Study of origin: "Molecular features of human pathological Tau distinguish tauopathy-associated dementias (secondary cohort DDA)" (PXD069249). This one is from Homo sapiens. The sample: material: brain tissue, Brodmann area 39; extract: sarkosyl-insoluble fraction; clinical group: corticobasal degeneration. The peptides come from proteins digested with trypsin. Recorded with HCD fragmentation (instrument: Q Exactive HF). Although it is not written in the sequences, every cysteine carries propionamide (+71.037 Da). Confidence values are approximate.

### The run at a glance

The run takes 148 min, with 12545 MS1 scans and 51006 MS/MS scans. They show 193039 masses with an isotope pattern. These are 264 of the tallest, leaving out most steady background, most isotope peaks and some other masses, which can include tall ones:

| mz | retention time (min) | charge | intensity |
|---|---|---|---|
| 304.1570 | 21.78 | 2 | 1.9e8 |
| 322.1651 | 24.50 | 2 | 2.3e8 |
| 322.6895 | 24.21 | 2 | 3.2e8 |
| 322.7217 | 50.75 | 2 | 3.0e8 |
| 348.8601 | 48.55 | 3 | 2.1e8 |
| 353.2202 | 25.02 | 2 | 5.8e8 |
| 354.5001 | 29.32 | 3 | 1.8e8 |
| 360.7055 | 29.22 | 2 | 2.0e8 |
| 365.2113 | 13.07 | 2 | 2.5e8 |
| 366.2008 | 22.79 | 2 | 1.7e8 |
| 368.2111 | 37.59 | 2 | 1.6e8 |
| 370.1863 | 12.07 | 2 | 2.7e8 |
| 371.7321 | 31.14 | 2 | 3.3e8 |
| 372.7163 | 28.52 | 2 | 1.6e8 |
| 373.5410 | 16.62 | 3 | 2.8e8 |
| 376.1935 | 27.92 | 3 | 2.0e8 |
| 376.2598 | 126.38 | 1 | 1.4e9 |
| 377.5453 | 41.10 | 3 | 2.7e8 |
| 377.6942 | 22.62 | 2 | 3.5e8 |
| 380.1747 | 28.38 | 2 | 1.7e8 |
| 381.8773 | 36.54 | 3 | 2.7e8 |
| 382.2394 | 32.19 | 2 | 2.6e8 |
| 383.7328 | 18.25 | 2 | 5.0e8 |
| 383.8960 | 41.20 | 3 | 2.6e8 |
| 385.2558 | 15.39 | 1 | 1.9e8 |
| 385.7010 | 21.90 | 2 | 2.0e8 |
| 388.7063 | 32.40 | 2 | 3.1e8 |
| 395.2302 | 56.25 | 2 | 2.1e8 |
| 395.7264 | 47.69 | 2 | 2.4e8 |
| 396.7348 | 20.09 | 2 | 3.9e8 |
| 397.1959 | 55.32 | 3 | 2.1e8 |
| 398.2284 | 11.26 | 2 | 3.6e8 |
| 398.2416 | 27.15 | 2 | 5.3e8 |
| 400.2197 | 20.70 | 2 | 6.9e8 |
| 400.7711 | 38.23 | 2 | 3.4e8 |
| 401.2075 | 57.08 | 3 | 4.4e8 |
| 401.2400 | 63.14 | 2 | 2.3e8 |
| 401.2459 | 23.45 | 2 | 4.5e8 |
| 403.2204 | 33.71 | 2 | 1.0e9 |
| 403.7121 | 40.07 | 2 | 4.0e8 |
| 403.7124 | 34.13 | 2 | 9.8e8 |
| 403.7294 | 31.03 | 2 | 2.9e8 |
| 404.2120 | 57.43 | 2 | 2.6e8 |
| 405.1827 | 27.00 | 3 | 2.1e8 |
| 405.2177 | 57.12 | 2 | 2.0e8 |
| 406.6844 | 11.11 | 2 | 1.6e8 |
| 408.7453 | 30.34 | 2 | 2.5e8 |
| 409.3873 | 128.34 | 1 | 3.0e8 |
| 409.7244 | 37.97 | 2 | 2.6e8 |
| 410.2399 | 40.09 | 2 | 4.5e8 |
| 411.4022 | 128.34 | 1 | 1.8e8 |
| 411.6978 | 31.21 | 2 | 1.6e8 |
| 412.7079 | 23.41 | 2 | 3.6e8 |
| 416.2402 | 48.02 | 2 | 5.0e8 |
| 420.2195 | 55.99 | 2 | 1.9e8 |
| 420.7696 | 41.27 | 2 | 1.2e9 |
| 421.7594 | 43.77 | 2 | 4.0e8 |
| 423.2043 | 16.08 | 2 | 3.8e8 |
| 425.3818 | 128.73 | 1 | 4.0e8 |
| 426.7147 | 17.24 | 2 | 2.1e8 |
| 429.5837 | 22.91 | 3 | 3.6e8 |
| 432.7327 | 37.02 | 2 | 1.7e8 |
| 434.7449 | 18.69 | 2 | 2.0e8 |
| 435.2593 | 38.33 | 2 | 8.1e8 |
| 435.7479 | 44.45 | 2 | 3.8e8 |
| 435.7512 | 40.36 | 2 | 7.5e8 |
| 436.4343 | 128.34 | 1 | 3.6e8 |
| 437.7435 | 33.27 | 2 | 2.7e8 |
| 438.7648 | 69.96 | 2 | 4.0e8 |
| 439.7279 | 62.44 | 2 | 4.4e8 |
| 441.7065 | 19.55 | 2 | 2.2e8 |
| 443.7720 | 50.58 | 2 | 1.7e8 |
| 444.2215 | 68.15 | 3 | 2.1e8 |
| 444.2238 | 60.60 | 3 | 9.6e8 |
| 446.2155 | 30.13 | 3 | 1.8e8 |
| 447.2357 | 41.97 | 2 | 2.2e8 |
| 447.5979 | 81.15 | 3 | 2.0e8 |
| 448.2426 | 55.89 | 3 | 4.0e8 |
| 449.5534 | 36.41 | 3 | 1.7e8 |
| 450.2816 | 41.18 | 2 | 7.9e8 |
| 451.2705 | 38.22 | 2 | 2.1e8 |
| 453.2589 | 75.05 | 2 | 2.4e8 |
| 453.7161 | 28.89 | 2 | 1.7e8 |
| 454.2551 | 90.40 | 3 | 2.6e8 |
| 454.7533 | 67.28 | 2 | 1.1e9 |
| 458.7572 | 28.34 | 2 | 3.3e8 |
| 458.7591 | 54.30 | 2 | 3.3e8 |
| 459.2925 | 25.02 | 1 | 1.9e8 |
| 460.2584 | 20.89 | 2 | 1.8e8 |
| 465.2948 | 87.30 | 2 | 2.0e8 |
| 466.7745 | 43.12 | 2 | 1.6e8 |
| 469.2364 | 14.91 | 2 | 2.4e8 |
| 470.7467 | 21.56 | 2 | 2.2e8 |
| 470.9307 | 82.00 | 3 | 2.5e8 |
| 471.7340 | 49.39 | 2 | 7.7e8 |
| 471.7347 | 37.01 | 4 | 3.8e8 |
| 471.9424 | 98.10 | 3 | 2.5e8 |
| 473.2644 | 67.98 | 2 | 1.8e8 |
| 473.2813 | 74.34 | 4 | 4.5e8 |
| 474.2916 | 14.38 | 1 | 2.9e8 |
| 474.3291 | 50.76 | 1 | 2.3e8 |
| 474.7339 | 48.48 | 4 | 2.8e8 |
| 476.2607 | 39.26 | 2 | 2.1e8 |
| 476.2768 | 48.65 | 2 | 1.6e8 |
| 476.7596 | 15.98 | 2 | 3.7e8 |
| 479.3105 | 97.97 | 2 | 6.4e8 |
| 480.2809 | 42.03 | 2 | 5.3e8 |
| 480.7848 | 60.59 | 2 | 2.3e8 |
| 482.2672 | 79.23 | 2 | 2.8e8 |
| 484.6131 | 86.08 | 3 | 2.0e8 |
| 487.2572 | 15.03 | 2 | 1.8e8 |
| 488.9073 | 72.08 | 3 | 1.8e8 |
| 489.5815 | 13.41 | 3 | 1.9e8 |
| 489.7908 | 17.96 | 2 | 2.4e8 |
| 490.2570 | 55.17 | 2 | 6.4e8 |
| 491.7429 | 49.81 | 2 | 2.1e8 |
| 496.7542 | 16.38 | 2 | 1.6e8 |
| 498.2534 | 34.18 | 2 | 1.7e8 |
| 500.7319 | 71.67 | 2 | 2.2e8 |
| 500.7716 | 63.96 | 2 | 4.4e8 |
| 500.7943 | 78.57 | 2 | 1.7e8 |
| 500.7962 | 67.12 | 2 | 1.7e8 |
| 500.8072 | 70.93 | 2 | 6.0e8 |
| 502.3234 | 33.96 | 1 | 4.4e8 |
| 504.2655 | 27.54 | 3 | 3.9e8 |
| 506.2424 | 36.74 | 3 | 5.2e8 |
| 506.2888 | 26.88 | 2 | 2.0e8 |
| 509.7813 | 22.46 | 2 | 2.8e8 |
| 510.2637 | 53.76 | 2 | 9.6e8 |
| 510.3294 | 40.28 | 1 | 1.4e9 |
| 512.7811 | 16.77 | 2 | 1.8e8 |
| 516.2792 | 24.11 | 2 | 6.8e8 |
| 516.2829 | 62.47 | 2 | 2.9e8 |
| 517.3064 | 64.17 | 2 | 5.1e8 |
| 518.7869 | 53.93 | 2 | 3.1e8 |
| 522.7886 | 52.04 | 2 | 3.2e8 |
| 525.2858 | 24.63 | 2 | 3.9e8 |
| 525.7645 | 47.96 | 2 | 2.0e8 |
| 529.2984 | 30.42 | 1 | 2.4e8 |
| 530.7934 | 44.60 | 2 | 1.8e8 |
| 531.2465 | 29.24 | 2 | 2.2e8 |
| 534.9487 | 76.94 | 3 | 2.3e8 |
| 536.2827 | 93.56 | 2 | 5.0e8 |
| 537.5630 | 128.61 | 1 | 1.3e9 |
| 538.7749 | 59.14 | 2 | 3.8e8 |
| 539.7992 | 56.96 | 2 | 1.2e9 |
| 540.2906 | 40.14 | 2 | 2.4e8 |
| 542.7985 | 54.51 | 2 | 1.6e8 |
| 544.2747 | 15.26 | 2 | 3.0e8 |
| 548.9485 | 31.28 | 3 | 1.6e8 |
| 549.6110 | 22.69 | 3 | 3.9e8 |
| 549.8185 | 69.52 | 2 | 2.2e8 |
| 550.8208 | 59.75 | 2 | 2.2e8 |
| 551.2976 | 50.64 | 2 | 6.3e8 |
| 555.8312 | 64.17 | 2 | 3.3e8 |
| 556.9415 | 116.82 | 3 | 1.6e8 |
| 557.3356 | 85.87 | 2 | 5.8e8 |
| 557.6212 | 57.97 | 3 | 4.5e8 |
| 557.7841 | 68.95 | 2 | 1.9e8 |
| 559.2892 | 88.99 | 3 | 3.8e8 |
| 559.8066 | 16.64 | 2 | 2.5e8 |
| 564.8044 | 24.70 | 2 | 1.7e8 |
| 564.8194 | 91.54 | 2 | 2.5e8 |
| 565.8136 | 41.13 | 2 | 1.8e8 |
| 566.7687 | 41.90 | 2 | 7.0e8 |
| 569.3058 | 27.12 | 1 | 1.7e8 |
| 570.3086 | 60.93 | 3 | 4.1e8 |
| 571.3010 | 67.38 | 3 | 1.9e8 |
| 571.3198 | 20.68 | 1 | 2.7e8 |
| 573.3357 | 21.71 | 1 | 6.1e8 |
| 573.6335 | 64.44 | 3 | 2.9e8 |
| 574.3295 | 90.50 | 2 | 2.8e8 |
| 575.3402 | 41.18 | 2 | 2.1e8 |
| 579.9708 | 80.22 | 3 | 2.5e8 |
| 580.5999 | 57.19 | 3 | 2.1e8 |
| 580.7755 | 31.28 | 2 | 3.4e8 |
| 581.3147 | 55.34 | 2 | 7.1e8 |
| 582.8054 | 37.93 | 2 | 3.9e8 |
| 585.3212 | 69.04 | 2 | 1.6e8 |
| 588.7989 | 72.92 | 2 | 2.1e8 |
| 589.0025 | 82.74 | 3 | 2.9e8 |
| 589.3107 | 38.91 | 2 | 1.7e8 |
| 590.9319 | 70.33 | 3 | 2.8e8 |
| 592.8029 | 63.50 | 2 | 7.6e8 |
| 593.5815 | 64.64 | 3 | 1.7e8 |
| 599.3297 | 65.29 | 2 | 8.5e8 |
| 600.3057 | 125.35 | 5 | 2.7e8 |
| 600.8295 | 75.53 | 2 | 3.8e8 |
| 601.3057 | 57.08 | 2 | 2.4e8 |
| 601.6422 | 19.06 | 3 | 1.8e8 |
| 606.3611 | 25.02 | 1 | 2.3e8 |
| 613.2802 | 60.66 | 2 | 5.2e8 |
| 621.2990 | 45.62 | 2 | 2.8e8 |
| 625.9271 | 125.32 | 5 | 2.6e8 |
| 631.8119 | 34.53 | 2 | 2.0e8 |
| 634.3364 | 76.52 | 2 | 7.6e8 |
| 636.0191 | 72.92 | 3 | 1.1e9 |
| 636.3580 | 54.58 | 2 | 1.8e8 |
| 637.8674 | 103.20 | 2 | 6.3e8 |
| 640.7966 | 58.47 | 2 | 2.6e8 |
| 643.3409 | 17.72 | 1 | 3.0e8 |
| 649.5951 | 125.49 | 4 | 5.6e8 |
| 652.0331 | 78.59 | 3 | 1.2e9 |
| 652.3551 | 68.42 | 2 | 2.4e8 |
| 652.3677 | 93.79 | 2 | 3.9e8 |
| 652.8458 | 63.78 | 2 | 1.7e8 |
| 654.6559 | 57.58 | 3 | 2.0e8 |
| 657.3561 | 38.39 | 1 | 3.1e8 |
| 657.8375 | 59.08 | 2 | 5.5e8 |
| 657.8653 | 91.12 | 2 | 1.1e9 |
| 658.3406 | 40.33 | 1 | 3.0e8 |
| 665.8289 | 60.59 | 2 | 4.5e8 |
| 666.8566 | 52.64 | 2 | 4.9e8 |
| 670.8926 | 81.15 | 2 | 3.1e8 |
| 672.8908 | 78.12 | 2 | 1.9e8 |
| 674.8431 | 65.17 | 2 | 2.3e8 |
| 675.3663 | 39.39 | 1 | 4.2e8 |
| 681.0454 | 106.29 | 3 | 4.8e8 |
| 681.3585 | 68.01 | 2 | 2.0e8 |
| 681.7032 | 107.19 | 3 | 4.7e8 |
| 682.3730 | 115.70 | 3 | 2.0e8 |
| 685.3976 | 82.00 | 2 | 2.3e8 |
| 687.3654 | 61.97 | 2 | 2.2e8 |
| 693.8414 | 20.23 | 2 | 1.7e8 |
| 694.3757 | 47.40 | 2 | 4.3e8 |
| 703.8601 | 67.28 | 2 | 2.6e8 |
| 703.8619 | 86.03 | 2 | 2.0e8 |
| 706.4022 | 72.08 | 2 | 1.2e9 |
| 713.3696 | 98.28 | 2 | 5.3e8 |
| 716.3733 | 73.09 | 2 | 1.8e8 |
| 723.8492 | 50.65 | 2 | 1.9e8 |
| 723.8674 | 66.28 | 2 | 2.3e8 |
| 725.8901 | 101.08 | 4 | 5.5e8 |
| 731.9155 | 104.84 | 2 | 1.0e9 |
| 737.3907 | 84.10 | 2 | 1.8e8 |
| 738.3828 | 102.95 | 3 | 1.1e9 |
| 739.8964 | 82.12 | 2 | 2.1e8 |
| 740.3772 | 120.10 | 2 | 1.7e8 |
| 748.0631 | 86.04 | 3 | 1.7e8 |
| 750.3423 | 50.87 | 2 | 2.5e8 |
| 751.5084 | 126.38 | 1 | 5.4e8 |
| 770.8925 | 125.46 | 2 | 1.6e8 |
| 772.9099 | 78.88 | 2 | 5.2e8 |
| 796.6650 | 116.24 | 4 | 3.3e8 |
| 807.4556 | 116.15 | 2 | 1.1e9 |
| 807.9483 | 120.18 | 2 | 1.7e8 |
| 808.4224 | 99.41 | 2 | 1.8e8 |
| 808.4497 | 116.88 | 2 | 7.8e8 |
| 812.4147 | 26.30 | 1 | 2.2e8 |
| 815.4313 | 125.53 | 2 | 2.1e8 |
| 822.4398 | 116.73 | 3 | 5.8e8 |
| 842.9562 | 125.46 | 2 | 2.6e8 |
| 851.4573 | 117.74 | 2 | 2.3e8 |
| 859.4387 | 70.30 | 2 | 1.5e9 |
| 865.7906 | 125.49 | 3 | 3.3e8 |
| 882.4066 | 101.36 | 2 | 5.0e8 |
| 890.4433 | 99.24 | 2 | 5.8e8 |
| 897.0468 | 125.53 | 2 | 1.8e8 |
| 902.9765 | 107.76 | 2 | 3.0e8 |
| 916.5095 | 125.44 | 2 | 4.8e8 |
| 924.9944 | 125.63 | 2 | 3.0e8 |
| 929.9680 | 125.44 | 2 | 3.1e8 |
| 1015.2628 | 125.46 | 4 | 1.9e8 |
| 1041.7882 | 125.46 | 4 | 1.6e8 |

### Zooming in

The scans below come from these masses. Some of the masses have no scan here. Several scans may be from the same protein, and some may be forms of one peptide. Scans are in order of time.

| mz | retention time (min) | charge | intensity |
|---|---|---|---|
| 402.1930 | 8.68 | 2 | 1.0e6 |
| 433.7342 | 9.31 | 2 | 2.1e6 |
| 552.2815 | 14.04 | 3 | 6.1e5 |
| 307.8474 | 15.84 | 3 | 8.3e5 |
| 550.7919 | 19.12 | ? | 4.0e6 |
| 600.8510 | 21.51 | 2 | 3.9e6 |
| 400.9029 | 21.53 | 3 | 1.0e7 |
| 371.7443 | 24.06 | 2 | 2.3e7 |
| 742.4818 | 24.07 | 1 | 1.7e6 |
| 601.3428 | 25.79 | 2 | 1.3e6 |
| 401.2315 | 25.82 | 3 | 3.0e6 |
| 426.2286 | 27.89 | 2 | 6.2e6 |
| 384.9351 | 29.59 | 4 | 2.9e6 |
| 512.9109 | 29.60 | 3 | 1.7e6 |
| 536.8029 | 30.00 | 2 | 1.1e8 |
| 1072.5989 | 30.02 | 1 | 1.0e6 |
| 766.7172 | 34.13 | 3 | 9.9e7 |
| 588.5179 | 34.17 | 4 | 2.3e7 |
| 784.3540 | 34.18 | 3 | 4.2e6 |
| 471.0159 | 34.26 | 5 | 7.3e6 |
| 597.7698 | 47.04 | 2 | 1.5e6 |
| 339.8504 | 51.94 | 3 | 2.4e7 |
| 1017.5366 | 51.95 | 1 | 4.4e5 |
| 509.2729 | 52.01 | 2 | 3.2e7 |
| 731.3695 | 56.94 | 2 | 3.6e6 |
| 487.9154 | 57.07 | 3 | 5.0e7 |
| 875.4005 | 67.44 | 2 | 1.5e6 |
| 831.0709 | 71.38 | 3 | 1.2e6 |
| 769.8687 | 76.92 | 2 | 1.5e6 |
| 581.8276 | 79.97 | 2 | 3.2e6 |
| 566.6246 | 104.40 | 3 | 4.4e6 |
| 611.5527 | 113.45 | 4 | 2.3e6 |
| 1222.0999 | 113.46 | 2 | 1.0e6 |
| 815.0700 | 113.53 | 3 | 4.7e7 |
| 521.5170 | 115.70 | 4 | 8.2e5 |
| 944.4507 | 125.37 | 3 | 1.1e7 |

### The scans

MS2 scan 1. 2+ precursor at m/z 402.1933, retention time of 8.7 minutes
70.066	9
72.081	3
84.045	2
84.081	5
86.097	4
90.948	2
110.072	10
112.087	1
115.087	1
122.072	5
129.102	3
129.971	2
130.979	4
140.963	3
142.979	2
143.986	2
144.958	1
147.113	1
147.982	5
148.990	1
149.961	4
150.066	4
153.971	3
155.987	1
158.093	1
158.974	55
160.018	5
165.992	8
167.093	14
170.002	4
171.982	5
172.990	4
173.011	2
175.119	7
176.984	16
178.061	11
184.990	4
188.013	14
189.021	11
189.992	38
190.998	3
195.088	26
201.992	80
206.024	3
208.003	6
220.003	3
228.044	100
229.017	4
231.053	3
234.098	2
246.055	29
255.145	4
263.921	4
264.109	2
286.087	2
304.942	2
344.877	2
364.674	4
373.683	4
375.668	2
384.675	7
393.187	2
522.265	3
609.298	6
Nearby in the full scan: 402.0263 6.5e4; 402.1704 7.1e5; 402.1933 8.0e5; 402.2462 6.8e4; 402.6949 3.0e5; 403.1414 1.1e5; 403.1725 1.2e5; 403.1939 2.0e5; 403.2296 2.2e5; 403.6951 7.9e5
Fragment annotation: 175.119 = y1 +R, 522.265 = y4 +YSP, 609.298 = y5 +S, 373.683 = y6 2+ +H, 195.088 = b2 +GH, 158.093 = y1-NH3, 255.145 = y2-NH3, 364.674 = y6-H2O 2+, 264.109 = b3-H2O, 167.093 = a2, 393.187 = prec-H2O 2+, 70.066 = P immonium, 110.072 = H immonium, 112.087 = R-NH3 immonium
Peptide matches:
1) GHSYSPR (confidence 0.55)

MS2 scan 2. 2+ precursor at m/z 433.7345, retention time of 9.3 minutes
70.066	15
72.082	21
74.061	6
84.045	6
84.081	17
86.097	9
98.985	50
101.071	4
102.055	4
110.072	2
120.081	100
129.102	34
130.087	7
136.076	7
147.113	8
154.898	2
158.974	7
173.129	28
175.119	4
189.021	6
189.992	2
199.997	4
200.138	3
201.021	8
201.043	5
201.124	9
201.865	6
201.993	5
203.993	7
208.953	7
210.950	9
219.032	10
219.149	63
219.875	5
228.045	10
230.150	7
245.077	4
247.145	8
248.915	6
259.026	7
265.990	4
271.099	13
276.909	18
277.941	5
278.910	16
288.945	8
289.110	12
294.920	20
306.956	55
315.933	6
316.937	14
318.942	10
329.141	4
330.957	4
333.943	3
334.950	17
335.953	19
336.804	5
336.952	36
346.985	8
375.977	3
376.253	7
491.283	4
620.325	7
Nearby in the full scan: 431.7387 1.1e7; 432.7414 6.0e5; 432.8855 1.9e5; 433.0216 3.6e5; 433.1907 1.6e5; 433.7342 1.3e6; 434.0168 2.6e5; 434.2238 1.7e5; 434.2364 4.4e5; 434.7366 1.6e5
Fragment annotation: 147.113 = y1 +K, 376.253 = y3 +TK, 491.283 = y4 +D, 620.325 = y5 +E, 247.145 = b2 +FV, 129.102 = y1-H2O, 130.087 = y1-NH3, 219.149 = a2, 72.082 = V immonium, 74.061 = T immonium, 84.045 = E-H2O immonium, 84.081 = K-NH3 immonium, 102.055 = E immonium, 120.081 = F immonium
Peptide matches:
1) FVEDTKK (confidence 0.98)

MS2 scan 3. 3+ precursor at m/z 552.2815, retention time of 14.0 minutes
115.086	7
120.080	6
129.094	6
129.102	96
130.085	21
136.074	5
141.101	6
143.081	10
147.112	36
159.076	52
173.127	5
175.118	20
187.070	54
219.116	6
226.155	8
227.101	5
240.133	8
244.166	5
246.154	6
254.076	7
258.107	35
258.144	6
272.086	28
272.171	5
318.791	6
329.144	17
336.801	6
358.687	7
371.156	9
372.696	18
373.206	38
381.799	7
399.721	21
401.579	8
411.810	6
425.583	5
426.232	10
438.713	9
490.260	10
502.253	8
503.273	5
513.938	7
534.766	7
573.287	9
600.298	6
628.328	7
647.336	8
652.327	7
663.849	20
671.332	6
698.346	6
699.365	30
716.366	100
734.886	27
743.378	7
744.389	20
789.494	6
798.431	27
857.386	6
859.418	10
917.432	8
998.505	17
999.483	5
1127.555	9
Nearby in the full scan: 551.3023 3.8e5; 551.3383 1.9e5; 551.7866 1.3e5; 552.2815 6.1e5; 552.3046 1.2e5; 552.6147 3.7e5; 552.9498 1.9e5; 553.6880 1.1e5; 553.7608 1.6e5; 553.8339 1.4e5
Fragment annotation: 147.112 = y1 +K, 373.206 = y3 +PE, 502.253 = y4 +E, 573.287 = y5 +A, 798.431 = y7 +PK, 399.721 = y7 2+, 998.505 = y9 +EA, 1127.555 = y10 +E, 628.328 = y11 2+ +K, 663.849 = y12 2+ +A, 699.365 = y13 2+ +A, 734.886 = y14 2+ +A, 490.260 = y14 3+, 513.938 = y15 3+ +A, 187.070 = b2 +DA, 258.107 = b3 +A, 329.144 = b4 +A, 129.102 = y1-H2O, 130.085 = y1-NH3, 258.144 = y2-H2O, 426.232 = y8-H2O 2+, 159.076 = a2, 115.086 = int AA-CO, 143.081 = int AA, 226.155 = int PK, 227.101 = int EP, 652.327 = int PKAEPE
Peptide matches:
1) DAAAAKEEAPKAEPEK (confidence 0.99)

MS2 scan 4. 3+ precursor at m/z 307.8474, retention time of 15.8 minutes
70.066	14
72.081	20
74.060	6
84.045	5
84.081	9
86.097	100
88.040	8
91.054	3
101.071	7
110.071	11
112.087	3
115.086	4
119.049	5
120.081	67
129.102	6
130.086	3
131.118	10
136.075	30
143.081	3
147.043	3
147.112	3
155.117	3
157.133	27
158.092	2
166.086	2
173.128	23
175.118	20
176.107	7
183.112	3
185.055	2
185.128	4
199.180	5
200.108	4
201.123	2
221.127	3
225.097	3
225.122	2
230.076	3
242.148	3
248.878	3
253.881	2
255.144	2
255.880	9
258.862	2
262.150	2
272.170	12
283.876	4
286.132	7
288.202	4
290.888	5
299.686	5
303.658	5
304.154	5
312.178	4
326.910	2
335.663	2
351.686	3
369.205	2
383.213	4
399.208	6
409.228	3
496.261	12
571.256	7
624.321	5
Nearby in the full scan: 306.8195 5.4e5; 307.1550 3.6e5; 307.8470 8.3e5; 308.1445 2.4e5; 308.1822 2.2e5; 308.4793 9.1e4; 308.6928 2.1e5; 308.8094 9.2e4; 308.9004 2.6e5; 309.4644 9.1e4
Fragment annotation: 175.118 = y1 +R, 272.170 = y2 +P, 409.228 = y3 +H, 496.261 = y4 +S, 624.321 = y5 +Q, 369.205 = y6 2+ +L, 185.128 = b2 +AL, 158.092 = y1-NH3, 255.144 = y2-NH3, 303.658 = y5-H2O 2+, 304.154 = y5-NH3 2+, 157.133 = a2, 225.097 = int SH, 242.148 = int LQ, 70.066 = P immonium, 84.045 = Q-NH3 immonium, 86.097 = L/I immonium, 101.071 = Q immonium, 110.071 = H immonium, 112.087 = R-NH3 immonium
Peptide matches:
1) ALLQSHPR (confidence 0.99)

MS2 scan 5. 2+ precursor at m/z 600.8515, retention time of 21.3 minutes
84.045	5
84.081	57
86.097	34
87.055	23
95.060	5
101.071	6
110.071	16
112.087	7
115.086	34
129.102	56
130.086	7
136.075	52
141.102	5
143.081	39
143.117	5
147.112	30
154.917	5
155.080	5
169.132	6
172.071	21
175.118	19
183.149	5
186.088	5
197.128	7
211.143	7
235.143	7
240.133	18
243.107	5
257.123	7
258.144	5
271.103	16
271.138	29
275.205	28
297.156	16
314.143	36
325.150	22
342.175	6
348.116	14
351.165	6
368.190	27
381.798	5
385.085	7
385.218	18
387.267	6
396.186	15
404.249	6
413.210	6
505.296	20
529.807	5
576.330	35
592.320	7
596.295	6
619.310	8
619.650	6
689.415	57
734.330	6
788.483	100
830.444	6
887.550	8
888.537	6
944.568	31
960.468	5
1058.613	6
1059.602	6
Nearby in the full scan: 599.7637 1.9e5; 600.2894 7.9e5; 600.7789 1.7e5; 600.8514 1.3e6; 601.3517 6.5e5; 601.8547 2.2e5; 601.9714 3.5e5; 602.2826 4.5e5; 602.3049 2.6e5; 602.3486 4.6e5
Fragment annotation: 147.112 = y1 +K, 275.205 = y2 +K, 404.249 = y3 +E, 505.296 = y4 +T, 576.330 = y5 +A, 689.415 = y6 +L, 788.483 = y7 +V, 887.550 = y8 +V, 944.568 = y9 +G, 1058.613 = y10 +N, 529.807 = y10 2+, 143.081 = b2 +AA, 257.123 = b3 +N, 314.143 = b4 +G, 413.210 = b5 +V, 129.102 = y1-H2O, 130.086 = y1-NH3, 396.186 = b5-NH3, 115.086 = a2, 385.218 = a5, 172.071 = int NG, 186.088 = int AN, 240.133 = int EK-H2O, 243.107 = int ANG, 258.144 = int EK, 271.138 = int NGV, 342.175 = int ANGV, 84.045 = E-H2O immonium, 84.081 = K-NH3 immonium, 86.097 = L/I immonium, 87.055 = N immonium
Peptide matches:
1) AANGVVLATEKK (confidence 0.99)

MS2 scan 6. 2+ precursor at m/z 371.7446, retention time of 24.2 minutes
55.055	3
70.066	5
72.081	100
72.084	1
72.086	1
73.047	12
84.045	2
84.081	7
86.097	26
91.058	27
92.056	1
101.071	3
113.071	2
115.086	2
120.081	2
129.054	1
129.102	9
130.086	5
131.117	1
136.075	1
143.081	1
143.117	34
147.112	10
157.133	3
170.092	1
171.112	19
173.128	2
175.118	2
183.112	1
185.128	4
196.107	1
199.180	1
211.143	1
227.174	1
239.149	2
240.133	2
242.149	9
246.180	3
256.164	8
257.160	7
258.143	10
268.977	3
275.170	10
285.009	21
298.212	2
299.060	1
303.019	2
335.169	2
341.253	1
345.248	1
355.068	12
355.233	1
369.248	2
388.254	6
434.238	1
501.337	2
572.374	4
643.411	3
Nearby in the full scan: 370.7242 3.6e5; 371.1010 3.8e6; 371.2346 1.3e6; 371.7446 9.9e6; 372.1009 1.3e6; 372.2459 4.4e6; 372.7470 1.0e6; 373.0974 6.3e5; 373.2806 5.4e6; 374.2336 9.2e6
Fragment annotation: 147.112 = y1 +K, 275.170 = y2 +Q, 388.254 = y3 +I, 501.337 = y4 +L, 572.374 = y5 +A, 643.411 = y6 +A, 171.112 = b2 +VA, 242.149 = b3 +A, 355.233 = b4 +L, 129.102 = y1-H2O, 130.086 = y1-NH3, 257.160 = y2-H2O, 258.143 = y2-NH3, 143.117 = a2, 115.086 = int AA-CO, 143.081 = int AA, 157.133 = int AL-CO, 185.128 = int AL, 199.180 = int LI-CO, 227.174 = int LI, 256.164 = int AAL, 298.212 = int ALI, 369.248 = int AALI, 72.081 = V immonium, 84.045 = Q-NH3 immonium, 84.081 = K-NH3 immonium, 86.097 = L/I immonium, 101.071 = Q immonium
Peptide matches:
1) VAALIQK (confidence 0.99)

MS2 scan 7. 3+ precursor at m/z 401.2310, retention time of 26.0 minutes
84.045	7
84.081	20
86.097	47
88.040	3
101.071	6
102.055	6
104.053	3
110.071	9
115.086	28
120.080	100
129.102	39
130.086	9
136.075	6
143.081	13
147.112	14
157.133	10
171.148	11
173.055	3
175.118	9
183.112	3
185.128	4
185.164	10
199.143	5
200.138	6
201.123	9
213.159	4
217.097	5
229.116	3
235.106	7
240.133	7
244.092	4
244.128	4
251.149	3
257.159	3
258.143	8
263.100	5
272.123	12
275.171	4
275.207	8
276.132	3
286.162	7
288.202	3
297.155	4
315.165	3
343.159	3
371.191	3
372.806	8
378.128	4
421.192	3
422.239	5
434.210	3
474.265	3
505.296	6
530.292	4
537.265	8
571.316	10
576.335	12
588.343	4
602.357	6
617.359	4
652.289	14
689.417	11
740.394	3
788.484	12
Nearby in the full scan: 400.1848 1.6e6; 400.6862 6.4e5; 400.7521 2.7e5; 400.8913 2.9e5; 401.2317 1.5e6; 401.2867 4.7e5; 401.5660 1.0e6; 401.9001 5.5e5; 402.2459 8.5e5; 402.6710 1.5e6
Relative to scan 5, the neutral mass is about 0.98 Da heavier. The peaks in common include that scan's b2, y1, y2, y4, y5, y6 and y7.
Fragment annotation: 147.112 = y1 +K, 275.207 = y2 +K, 505.296 = y4 +TE, 576.335 = y5 +A, 689.417 = y6 +L, 788.484 = y7 +V, 143.081 = b2 +AA, 129.102 = y1-H2O, 130.086 = y1-NH3, 115.086 = a2, 244.092 = int AN(deam)G, 272.123 = int N(deam)GV, 343.159 = int AN(deam)GV, 371.191 = int N(deam)GVV, 84.045 = E-H2O immonium, 84.081 = K-NH3 immonium, 86.097 = L/I immonium, 102.055 = E immonium
Peptide matches:
1) AAN(deam)GVVLATEKK (confidence 0.95)

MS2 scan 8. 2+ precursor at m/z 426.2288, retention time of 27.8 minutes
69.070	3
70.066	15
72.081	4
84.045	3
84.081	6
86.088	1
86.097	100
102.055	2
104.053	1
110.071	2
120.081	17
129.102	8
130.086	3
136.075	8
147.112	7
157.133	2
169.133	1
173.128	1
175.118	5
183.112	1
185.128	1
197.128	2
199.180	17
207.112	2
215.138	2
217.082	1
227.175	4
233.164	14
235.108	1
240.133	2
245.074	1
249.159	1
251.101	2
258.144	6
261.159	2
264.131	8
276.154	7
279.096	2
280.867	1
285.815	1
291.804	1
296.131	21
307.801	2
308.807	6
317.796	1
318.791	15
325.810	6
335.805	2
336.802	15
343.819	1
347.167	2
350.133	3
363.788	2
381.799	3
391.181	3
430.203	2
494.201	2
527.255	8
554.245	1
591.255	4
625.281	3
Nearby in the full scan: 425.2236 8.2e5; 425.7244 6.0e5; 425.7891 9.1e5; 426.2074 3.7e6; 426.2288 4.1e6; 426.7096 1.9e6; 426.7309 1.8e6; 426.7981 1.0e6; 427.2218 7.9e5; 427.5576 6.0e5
Fragment annotation: 147.112 = y1 +K, 276.154 = y2 +E, 391.181 = y3 +D, 554.245 = y4 +Y, 625.281 = y5 +A, 227.175 = b2 +IL, 129.102 = y1-H2O, 130.086 = y1-NH3, 258.144 = y2-H2O, 199.180 = a2, 157.133 = int LA-CO, 185.128 = int LA, 207.112 = int AY-CO, 217.082 = int DE-CO, 235.108 = int AY, 245.074 = int DE, 251.101 = int YD-CO, 279.096 = int YD, 350.133 = int AYD, 84.045 = E-H2O immonium, 84.081 = K-NH3 immonium, 86.097 = L/I immonium, 102.055 = E immonium, 136.075 = Y immonium
Peptide matches:
1) ILAYDEK (confidence 0.99)

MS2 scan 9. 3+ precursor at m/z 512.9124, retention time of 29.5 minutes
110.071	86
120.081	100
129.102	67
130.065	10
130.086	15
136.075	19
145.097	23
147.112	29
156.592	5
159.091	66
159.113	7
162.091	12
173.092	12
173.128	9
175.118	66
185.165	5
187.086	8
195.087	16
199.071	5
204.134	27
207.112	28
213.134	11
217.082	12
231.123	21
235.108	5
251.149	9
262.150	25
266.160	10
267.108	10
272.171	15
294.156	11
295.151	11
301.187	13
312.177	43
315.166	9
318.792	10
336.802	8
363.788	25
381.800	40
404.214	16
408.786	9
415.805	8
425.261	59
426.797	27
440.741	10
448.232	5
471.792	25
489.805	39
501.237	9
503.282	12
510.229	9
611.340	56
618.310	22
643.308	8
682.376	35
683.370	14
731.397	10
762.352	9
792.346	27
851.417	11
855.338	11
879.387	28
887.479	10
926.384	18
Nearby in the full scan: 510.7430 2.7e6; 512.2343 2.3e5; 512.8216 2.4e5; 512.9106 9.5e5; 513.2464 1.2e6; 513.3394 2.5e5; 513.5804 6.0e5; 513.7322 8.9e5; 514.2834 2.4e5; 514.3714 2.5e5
Fragment annotation: 175.118 = y1 +R, 312.177 = y2 +H, 156.592 = y2 2+, 425.261 = y3 +L, 213.134 = y3 2+, 611.340 = y4 +W, 682.376 = y5 +A, 266.160 = b2 +KH, 510.229 = b4 +ED, 855.338 = b7 +ESE, 926.384 = b8 +A, 295.151 = y2-NH3, 110.071 = H immonium, 159.091 = W immonium
Peptide matches:
1) KHEDESEAWLHR (confidence 0.99)
Likely interfering peptide: FSCDVAEGK, charge 2, m/z 513.73; its peaks: 147.112 = y1, 204.134 = y2, 235.108 = b2, 404.214 = y4, 503.282 = y5, 618.310 = y6, 879.387 = y8

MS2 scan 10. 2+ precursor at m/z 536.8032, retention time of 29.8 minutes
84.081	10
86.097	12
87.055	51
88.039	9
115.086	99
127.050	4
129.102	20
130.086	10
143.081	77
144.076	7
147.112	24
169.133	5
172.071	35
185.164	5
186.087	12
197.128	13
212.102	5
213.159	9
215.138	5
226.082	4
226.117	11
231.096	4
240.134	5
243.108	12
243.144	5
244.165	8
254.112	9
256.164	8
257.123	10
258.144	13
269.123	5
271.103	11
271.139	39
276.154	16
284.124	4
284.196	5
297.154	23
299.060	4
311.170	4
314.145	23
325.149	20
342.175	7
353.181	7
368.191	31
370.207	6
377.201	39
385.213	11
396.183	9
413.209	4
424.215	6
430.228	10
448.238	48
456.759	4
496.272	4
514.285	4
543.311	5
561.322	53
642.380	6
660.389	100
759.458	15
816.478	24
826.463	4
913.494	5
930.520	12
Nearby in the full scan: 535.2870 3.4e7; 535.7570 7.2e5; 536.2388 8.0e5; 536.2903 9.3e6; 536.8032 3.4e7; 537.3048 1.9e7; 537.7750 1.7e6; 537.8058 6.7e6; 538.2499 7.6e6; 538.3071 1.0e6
Relative to scan 5, this peptide measures about 128.10 Da lighter. Shared peaks include scan 5's b2, b3, b4, b5 and y1. Moved by the same mass: scan 5's y3 to 276.154 (y2 here), y4 to 377.201 (y3 here), y5 to 448.238 (y4 here), y6 to 561.322 (y5 here), y7 to 660.389 (y6 here).
Fragment annotation: 147.112 = y1 +K, 276.154 = y2 +E, 377.201 = y3 +T, 448.238 = y4 +A, 561.322 = y5 +L, 660.389 = y6 +V, 759.458 = y7 +V, 816.478 = y8 +G, 930.520 = y9 +N, 143.081 = b2 +AA, 257.123 = b3 +N, 314.145 = b4 +G, 413.209 = b5 +V, 129.102 = y1-H2O, 130.086 = y1-NH3, 258.144 = y2-H2O, 430.228 = y4-H2O, 543.311 = y5-H2O, 642.380 = y6-H2O, 913.494 = y9-NH3, 456.759 = y9-H2O 2+, 396.183 = b5-NH3, 115.086 = a2, 144.076 = int NG-CO, 172.071 = int NG, 185.164 = int VL-CO, 186.087 = int AN, 213.159 = int VL, 231.096 = int TE, 243.108 = int ANG, 256.164 = int GVV, 271.139 = int NGV, 284.196 = int VLA, 342.175 = int ANGV, 370.207 = int NGVV, 84.081 = K-NH3 immonium, 86.097 = L/I immonium, 87.055 = N immonium
Peptide matches:
1) AANGVVLATEK (confidence 0.99)

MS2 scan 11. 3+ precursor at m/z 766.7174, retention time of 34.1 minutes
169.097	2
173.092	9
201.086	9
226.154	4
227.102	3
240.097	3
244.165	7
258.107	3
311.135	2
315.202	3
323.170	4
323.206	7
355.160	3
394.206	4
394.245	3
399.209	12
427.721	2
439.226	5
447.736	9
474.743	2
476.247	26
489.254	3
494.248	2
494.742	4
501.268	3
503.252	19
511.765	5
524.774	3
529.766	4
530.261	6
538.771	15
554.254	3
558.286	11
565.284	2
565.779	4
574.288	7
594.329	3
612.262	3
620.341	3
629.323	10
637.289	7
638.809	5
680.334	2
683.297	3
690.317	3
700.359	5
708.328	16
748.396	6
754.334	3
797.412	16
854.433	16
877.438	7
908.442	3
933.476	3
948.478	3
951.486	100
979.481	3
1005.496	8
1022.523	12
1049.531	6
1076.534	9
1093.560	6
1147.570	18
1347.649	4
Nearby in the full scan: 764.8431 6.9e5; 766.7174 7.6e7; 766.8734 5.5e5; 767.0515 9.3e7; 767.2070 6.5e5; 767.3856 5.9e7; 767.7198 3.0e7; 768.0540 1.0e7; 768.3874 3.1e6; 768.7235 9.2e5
Fragment annotation: 244.165 = y2 +PK, 315.202 = y3 +A, 501.268 = y5 +GE, 558.286 = y6 +G, 629.323 = y7 +A, 700.359 = y8 +A, 797.412 = y9 +P, 399.209 = y9 2+, 854.433 = y10 +G, 427.721 = y10 2+, 951.486 = y11 +P, 476.247 = y11 2+, 1022.523 = y12 +A, 511.765 = y12 2+, 1093.560 = y13 +A, 1049.531 = y22 2+, 201.086 = b2 +AE, 594.329 = b6, 948.478 = b9 +PEQ, 474.743 = b9 2+, 638.809 = b12 2+ +EQA, 1347.649 = b13 +A, 226.154 = y2-H2O, 933.476 = y11-H2O, 1005.496 = y12-NH3, 503.252 = y12-NH3 2+, 538.771 = y13-NH3 2+, 530.261 = b10-H2O 2+, 173.092 = a2, 169.097 = int AP, 227.102 = int EP, 240.097 = int EQ-H2O, 258.107 = int EQ, 323.170 = int APGP, 323.206 = int PPK, 355.160 = int PEQ, 394.206 = int PGPAA, 394.245 = int PPKA, 612.262 = int PEQEQ, 620.341 = int PPKAPE, 683.297 = int PEQEQA
Peptide matches:
1) AEPPKAPEQEQAAPGPAAGGEAPK (confidence 0.95)

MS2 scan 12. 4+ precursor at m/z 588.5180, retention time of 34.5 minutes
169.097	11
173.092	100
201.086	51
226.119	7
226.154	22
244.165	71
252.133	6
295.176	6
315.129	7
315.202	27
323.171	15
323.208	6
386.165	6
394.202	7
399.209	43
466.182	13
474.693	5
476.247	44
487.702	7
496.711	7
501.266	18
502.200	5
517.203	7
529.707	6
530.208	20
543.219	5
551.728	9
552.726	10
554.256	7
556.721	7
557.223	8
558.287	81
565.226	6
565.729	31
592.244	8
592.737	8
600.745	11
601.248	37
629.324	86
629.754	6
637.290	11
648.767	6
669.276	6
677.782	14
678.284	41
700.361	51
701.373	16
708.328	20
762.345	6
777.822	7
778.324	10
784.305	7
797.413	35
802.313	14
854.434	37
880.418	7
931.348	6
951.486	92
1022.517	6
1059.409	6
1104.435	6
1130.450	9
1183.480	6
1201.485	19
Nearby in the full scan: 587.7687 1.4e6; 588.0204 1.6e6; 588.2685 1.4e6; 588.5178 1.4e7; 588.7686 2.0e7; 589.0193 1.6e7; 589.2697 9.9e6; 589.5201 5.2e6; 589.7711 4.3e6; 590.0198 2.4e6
Against scan 11, the neutral mass is about 52.91 Da heavier. Recurring here: that scan's y7, y8, y9, y9 2+, y10, y11, y11 2+ and y12.
Fragment annotation: 244.165 = y2 +PK, 315.202 = y3 +A, 501.266 = y5 +GE, 558.287 = y6 +G, 629.324 = y7 +A, 700.361 = y8 +A, 797.413 = y9 +P, 399.209 = y9 2+, 854.434 = y10 +G, 951.486 = y11 +P, 476.247 = y11 2+, 1022.517 = y12 +A, 201.086 = b2 +AE, 777.822 = b15 2+, 226.154 = y2-H2O, 173.092 = a2, 169.097 = int AP, 226.119 = int APG, 252.133 = int PGP, 315.129 = int AGGE, 323.171 = int APGP, 323.208 = int PPK, 778.324 = b15 2+ iso1
Peptide matches:
1) AEPPKAPEQEQAAPGPAAGGEAPK and an iron(III) ion in place of three protons (+52.911 Da), position not fixed by the fragments (confidence 0.90)

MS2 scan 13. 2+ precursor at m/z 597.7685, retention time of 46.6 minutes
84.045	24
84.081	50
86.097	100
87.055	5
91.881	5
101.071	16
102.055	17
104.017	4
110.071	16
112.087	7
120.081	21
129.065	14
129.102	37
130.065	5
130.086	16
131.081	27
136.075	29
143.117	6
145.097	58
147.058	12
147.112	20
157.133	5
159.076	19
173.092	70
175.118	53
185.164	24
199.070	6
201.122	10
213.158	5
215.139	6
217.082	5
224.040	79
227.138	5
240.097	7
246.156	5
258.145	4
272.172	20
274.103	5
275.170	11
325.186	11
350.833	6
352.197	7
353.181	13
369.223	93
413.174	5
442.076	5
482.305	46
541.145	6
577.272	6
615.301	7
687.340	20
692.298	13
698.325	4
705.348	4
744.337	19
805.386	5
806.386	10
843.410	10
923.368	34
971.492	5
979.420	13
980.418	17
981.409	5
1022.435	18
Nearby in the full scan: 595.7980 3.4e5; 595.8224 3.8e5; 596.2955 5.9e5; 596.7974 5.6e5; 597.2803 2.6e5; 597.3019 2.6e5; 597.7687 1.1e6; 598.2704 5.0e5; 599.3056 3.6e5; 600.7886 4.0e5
Fragment annotation: 175.118 = y1 +R, 577.272 = y4 +CLD, 692.298 = y5 +D, 805.386 = y6 +L, 979.420 = y7 +C, 199.070 = b2-NH3, 86.097 = L/I immonium, 87.055 = N immonium, 112.087 = R-NH3 immonium
Peptide matches:
1) TNCLDCLDR (confidence 0.99)

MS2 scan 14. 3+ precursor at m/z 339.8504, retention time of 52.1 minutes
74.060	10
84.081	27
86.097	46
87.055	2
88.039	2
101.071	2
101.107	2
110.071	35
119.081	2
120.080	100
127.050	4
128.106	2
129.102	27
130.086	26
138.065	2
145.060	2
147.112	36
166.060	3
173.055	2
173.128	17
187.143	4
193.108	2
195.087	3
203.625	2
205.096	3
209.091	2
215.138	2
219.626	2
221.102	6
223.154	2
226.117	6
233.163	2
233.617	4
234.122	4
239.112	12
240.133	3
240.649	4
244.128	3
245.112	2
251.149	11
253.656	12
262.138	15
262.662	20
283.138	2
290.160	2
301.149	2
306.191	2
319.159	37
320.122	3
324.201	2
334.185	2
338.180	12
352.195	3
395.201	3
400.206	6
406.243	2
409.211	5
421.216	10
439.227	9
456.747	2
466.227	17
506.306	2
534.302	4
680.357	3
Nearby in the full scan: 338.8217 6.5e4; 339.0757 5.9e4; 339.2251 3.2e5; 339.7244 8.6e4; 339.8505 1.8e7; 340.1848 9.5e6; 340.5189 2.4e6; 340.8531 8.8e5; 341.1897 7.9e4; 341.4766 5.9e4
Fragment annotation: 147.112 = y1 +K, 74.060 = y1 2+, 262.138 = y2 +D, 319.159 = y3 +G, 466.227 = y4 +F, 233.617 = y4 2+, 290.160 = y5 2+ +L, 680.357 = y6 +T, 409.211 = y7 2+ +H, 338.180 = b3 +SLH, 439.227 = b4 +T, 129.102 = y1-H2O, 130.086 = y1-NH3, 244.128 = y2-H2O, 245.112 = y2-NH3, 301.149 = y3-H2O, 400.206 = y7-H2O 2+, 456.747 = y8-H2O 2+, 421.216 = b4-H2O, 534.302 = b5-H2O, 173.128 = a2, 145.060 = int GD-CO, 173.055 = int GD, 187.143 = int TL-CO, 205.096 = int FG, 215.138 = int TL, 221.102 = int HT-H2O, 223.154 = int LH-CO, 239.112 = int HT, 251.149 = int LH, 320.122 = int FGD, 334.185 = int LHT-H2O, 352.195 = int LHT, 84.081 = K-NH3 immonium, 86.097 = L/I immonium, 88.039 = D immonium, 101.107 = K immonium, 110.071 = H immonium, 120.080 = F immonium
Peptide matches:
1) SLHTLFGDK (confidence 0.99)

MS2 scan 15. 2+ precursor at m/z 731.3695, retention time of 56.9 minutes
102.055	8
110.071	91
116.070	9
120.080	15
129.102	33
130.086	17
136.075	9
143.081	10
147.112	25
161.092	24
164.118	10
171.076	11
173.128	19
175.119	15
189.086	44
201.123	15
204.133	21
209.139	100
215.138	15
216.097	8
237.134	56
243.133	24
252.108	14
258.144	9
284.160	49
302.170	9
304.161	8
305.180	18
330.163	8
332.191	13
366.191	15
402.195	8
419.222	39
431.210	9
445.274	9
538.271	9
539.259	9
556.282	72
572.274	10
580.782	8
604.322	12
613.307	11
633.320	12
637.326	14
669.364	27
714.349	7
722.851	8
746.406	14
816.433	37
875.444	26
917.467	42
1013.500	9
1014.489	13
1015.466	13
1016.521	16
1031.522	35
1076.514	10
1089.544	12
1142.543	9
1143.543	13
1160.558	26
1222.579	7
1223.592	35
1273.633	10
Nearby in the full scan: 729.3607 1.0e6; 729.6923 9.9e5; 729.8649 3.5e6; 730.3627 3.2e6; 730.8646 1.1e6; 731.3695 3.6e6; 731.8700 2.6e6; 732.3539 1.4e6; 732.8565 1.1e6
Fragment annotation: 147.112 = y1 +K, 204.133 = y2 +G, 305.180 = y3 +T, 419.222 = y4 +N, 556.282 = y5 +H, 669.364 = y6 +I, 816.433 = y7 +F, 917.467 = y8 +T, 1031.522 = y9 +N, 1160.558 = y10 +E, 580.782 = y10 2+, 1273.633 = y11 +L, 637.326 = y11 2+, 189.086 = b2 +TS, 302.170 = b3 +L, 431.210 = b4 +E, 129.102 = y1-H2O, 130.086 = y1-NH3, 402.195 = y4-NH3, 538.271 = y5-H2O, 539.259 = y5-NH3, 1013.500 = y9-H2O, 1014.489 = y9-NH3, 1142.543 = y10-H2O, 1143.543 = y10-NH3, 572.274 = y10-NH3 2+, 171.076 = b2-H2O, 284.160 = b3-H2O, 161.092 = a2, 722.851 = prec-NH3 2+, 173.128 = int SL-CO, 201.123 = int SL, 215.138 = int LE-CO, 216.097 = int NT, 243.133 = int LE, 252.108 = int HN, 330.163 = int SLE, 102.055 = E immonium, 110.071 = H immonium, 120.080 = F immonium
Peptide matches:
1) TSLENTFIHNTGK (confidence 0.99)

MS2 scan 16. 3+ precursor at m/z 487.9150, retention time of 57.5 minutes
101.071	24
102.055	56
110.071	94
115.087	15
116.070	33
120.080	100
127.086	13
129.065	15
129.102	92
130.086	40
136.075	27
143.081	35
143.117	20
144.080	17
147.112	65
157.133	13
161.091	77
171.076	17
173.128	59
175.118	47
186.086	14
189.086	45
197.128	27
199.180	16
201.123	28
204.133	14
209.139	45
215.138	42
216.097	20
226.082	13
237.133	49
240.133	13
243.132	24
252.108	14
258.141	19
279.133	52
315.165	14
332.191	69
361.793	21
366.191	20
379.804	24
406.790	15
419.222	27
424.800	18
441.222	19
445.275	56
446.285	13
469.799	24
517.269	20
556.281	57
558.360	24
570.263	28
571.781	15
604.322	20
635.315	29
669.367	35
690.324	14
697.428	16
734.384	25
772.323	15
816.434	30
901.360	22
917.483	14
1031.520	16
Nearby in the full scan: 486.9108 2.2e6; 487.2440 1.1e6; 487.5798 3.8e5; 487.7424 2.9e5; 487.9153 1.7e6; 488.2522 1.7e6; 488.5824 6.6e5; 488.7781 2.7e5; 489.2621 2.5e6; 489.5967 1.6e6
The same neutral mass as scan 15, at another charge. Recurring here: that scan's y1, y2, y4, y5, y6, y7, y8 and y9.
Fragment annotation: 147.112 = y1 +K, 204.133 = y2 +G, 419.222 = y4 +NT, 556.281 = y5 +H, 669.367 = y6 +I, 816.434 = y7 +F, 917.483 = y8 +T, 1031.520 = y9 +N, 189.086 = b2 +TS, 129.102 = y1-H2O, 130.086 = y1-NH3, 571.781 = y10-H2O 2+, 171.076 = b2-H2O, 161.091 = a2, 102.055 = E immonium, 110.071 = H immonium, 120.080 = F immonium
Peptide matches:
1) TSLENTFIHNTGK (confidence 0.99)

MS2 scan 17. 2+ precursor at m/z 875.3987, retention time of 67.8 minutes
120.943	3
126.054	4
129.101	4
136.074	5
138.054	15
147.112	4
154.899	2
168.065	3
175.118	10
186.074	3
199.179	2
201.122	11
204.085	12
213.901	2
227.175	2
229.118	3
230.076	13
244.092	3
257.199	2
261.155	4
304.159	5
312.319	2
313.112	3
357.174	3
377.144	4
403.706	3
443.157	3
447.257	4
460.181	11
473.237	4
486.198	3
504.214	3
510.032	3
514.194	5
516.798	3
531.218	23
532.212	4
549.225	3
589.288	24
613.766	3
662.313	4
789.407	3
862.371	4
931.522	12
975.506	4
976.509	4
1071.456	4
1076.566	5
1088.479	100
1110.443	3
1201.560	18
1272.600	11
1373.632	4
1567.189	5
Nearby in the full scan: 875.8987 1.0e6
Fragment annotation: nothing assigned
Peptide matches: unidentified

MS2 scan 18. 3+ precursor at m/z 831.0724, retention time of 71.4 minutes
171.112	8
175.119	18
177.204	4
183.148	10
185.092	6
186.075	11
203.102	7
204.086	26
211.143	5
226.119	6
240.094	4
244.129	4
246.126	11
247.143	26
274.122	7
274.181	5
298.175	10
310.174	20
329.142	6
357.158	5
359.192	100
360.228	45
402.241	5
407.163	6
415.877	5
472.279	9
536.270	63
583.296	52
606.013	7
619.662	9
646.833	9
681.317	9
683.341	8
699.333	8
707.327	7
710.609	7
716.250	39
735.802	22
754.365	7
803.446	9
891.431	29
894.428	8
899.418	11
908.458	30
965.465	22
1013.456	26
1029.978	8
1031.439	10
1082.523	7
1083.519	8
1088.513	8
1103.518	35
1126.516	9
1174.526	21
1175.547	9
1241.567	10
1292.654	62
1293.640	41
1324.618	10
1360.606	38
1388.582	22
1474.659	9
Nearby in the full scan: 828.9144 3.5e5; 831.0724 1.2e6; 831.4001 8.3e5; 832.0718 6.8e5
Fragment annotation: 175.119 = y1 +R, 583.296 = y5, 908.458 = y8 +PLN(deam), 1082.523 = y10 +SS, 1292.654 = y12 +PL, 646.833 = y12 2+, 1088.513 = y20 2+, 203.102 = b2 +TT, 1031.439 = b9, 891.431 = y8-NH3, 185.092 = b2-H2O, 298.175 = b3-H2O, 1083.519 = y10 iso1
Peptide matches:
1) TTLPQDCSNPAPLSSPLN(deam)GVHDR (confidence 0.85)

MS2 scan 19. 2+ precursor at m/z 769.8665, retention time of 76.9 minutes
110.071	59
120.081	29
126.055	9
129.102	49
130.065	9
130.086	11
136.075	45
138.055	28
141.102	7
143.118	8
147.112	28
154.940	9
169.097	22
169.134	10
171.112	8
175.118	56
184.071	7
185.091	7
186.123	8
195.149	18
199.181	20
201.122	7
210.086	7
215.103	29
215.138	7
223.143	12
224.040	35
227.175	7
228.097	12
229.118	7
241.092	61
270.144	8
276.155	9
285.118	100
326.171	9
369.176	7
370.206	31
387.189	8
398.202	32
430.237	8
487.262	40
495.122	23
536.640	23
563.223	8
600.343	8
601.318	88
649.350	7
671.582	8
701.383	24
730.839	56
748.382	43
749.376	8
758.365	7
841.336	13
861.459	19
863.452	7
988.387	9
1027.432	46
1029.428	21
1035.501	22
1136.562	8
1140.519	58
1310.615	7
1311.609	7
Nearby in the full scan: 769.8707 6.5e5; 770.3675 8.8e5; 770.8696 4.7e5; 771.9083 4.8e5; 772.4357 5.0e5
Fragment annotation: 147.112 = y1 +K, 276.155 = y2 +E, 601.318 = y5 +PVE, 748.382 = y6 +F, 861.459 = y7 +L, 1136.562 = y9 +TC, 215.103 = b2 +VD, 129.102 = y1-H2O, 130.086 = y1-NH3, 387.189 = y3-H2O, 326.171 = int PVE, 120.081 = F immonium
Peptide matches:
1) VDSTTCLFPVEEK (confidence 0.90)

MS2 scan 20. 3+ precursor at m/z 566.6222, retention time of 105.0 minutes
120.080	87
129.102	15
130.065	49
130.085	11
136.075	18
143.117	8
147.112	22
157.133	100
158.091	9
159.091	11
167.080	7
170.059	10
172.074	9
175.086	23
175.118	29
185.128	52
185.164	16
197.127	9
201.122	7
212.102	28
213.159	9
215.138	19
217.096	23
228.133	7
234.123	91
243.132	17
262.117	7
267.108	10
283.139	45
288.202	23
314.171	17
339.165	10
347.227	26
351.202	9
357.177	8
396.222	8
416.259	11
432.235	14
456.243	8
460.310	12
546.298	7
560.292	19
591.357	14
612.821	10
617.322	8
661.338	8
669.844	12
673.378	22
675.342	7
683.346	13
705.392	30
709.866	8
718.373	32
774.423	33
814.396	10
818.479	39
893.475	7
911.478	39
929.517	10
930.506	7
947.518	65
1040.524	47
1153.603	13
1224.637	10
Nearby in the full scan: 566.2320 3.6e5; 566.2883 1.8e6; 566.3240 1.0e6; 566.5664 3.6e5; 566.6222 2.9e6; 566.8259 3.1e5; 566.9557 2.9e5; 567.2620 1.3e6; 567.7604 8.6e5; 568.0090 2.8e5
Fragment annotation: 175.118 = y1 +R, 546.298 = y5, 893.475 = y8 +LAY, 228.133 = b2 +NI, 158.091 = y1-NH3, 120.080 = F immonium, 136.075 = Y immonium
Peptide matches:
1) NIAFETELAYLSGNR (confidence 0.60)
Likely interfering peptide: ALELNMLSLK, charge 2, m/z 566.33; its peaks: 147.112 = y1, 185.128 = b2, 314.171 = b3, 347.227 = y3, 460.310 = y4, 591.357 = y5, 705.392 = y6, 818.479 = y7, 947.518 = y8

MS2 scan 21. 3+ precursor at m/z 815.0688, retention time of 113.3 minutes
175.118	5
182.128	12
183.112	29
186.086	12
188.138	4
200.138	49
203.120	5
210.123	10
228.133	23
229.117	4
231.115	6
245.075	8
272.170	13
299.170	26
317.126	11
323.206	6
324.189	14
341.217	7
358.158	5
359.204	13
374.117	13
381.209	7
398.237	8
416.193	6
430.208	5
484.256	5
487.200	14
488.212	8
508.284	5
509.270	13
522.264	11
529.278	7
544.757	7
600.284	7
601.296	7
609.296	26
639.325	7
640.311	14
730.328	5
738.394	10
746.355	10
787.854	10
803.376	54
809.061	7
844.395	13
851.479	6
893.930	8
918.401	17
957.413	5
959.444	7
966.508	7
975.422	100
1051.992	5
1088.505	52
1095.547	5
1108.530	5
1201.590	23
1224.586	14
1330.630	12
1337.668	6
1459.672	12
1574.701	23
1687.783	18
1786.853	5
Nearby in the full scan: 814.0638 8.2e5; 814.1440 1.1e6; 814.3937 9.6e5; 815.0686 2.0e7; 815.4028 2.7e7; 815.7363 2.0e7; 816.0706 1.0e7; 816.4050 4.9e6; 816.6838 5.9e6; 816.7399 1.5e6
Fragment annotation: 175.118 = y1 +R, 272.170 = y2 +P, 359.204 = y3 +S, 522.264 = y4 +Y, 609.296 = y5 +S, 746.355 = y6 +H, 803.376 = y7 +G, 918.401 = y8 +D, 975.422 = y9 +G, 488.212 = y9 2+, 1088.505 = y10 +L, 544.757 = y10 2+, 1201.590 = y11 +L, 601.296 = y11 2+, 1330.630 = y12 +E, 1459.672 = y13 +E, 1574.701 = y14 +D, 787.854 = y14 2+, 1687.783 = y15 +I, 844.395 = y15 2+, 1786.853 = y16 +V, 893.930 = y16 2+, 959.444 = y17 2+ +M, 1051.992 = y19 2+ +GQ, 1108.530 = y20 2+ +L, 228.133 = b2 +QV, 341.217 = b3 +L, 398.237 = b4 +G, 957.413 = y9-H2O, 210.123 = b2-H2O, 323.206 = b3-H2O, 324.189 = b3-NH3, 381.209 = b4-NH3, 508.284 = b5-H2O, 509.270 = b5-NH3, 639.325 = b6-H2O, 640.311 = b6-NH3, 738.394 = b7-H2O, 851.479 = b8-H2O, 966.508 = b9-H2O, 1095.547 = b10-H2O, 1224.586 = b11-H2O, 1337.668 = b12-H2O, 200.138 = a2, 809.061 = prec-H2O 3+, 186.086 = int GQ, 203.120 = int MV-CO, 229.117 = int ID, 231.115 = int MV, 245.075 = int DE, 299.170 = int LGQ, 317.126 = int GQM, 358.158 = int IDE, 374.117 = int DEE, 416.193 = int GQMV, 430.208 = int LGQM, 487.200 = int IDEE
Peptide matches:
1) QVLGQMVIDEELLGDGHSYSPR (confidence 0.99)

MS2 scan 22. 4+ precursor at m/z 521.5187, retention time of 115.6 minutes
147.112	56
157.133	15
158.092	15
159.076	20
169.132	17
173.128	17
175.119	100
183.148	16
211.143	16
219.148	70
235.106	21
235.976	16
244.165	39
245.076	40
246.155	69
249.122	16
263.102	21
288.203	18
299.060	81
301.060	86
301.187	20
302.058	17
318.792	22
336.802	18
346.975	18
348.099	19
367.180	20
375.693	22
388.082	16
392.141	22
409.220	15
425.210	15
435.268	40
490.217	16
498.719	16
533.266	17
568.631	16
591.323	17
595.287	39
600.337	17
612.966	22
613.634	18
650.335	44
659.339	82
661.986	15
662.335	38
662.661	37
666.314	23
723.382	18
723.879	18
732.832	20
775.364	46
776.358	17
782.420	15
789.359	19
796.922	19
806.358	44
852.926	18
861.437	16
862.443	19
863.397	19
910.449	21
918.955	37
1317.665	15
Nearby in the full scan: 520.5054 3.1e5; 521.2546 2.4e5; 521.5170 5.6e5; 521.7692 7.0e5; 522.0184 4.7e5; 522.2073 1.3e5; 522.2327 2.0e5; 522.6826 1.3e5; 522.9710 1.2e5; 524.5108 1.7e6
Fragment annotation: 147.112 = y1 +K, 244.165 = y4 2+ +NLI, 1317.665 = y11, 659.339 = y11 2+, 723.382 = y12 2+ +K, 796.922 = y13 2+ +F, 861.437 = y14 2+ +E, 918.955 = y15 2+ +D, 612.966 = y15 3+, 661.986 = y16 3+ +F, 650.335 = y11-H2O 2+, 852.926 = y14-NH3 2+, 910.449 = y15-NH3 2+, 219.148 = a2, 392.141 = int FDE, 723.879 = y12 2+ iso1
Peptide matches:
1) VFDEFKPLVEEPQNLIK + a potassium ion in place of a proton (+37.956 Da) (site open) (confidence 0.90)

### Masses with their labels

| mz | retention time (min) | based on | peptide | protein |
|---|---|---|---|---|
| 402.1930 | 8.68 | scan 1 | GHSYSPR (uncertain) | PSMB4, if the peptide is right |
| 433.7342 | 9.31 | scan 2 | FVEDTKK | CBR1 |
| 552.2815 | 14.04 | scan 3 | DAAAAKEEAPKAEPEK | BASP1 |
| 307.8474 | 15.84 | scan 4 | ALLQSHPR | CRAT |
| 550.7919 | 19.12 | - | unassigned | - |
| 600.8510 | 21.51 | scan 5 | AANGVVLATEKK | PSMA2 |
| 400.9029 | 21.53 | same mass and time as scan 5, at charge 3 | AANGVVLATEKK | PSMA2 |
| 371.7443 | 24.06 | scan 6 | VAALIQK | BLMH (or a close relative) |
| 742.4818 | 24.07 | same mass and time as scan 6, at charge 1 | VAALIQK | BLMH (or a close relative) |
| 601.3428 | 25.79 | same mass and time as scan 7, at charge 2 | AAN(deam)GVVLATEKK | PSMA2 |
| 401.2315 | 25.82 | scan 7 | AAN(deam)GVVLATEKK | PSMA2 |
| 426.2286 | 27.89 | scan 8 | ILAYDEK | DPP6 |
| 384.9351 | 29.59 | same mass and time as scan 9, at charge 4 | KHEDESEAWLHR | DPP6 |
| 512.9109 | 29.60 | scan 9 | KHEDESEAWLHR | DPP6 |
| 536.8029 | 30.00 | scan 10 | AANGVVLATEK | PSMA2 |
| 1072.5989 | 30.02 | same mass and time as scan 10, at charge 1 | AANGVVLATEK | PSMA2 |
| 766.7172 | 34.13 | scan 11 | AEPPKAPEQEQAAPGPAAGGEAPK | BASP1 |
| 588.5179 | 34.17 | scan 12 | AEPPKAPEQEQAAPGPAAGGEAPK and an iron(III) ion in place of three protons (+52.911 Da), position not fixed by the fragments | BASP1 |
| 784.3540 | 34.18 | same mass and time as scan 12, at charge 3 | AEPPKAPEQEQAAPGPAAGGEAPK + an iron(III) ion in place of three protons (+52.911 Da) (site open) | BASP1 |
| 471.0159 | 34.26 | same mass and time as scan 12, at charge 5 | AEPPKAPEQEQAAPGPAAGGEAPK + an iron(III) ion in place of three protons (+52.911 Da) (site open) | BASP1 |
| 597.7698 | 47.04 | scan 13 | TNCLDCLDR | SYNJ1 |
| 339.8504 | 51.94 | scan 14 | SLHTLFGDK | ALB |
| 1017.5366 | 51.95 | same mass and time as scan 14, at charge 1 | SLHTLFGDK | ALB |
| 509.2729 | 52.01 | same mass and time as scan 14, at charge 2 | SLHTLFGDK | ALB |
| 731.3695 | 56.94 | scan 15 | TSLENTFIHNTGK | PTPRZ1 |
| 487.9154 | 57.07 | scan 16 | TSLENTFIHNTGK | PTPRZ1 |
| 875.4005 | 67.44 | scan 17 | unassigned | - |
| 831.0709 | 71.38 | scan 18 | TTLPQDCSNPAPLSSPLN(deam)GVHDR | GLB1 |
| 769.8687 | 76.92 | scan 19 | VDSTTCLFPVEEK | GFPT1 |
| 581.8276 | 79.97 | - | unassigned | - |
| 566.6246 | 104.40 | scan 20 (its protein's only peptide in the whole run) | NIAFETELAYLSGNR (uncertain) | FBXW12, if the peptide is right (rests on one peptide) |
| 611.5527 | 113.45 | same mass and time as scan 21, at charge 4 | QVLGQMVIDEELLGDGHSYSPR | PSMB4 |
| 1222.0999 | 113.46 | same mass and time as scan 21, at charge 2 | QVLGQMVIDEELLGDGHSYSPR | PSMB4 |
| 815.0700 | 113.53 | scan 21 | QVLGQMVIDEELLGDGHSYSPR | PSMB4 |
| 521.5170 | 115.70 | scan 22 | VFDEFKPLVEEPQNLIK, carrying a potassium ion in place of a proton (+37.956 Da) at an undetermined site | ALB |
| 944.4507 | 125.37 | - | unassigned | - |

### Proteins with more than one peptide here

- Scans 3, 11 and 12: 2 peptides of Brain acid soluble protein 1 (BASP1, P80723). These scans cover residues 74-89 and 98-121 of its 227 residues.
- Scans 5, 7 and 10: 2 peptides of Proteasome subunit alpha type-2 (PSMA2, P25787). These scans cover residues 40-51 of its 234 residues.
- Scans 8 and 9: 2 peptides of A-type potassium channel modulatory protein DPP6 (DPP6, P42658). These scans cover residues 421-432 and 490-496 of its 865 residues.
- Scans 14 and 22: 2 peptides of Albumin (ALB, P02768). These scans cover residues 89-97 and 397-413 of its 609 residues.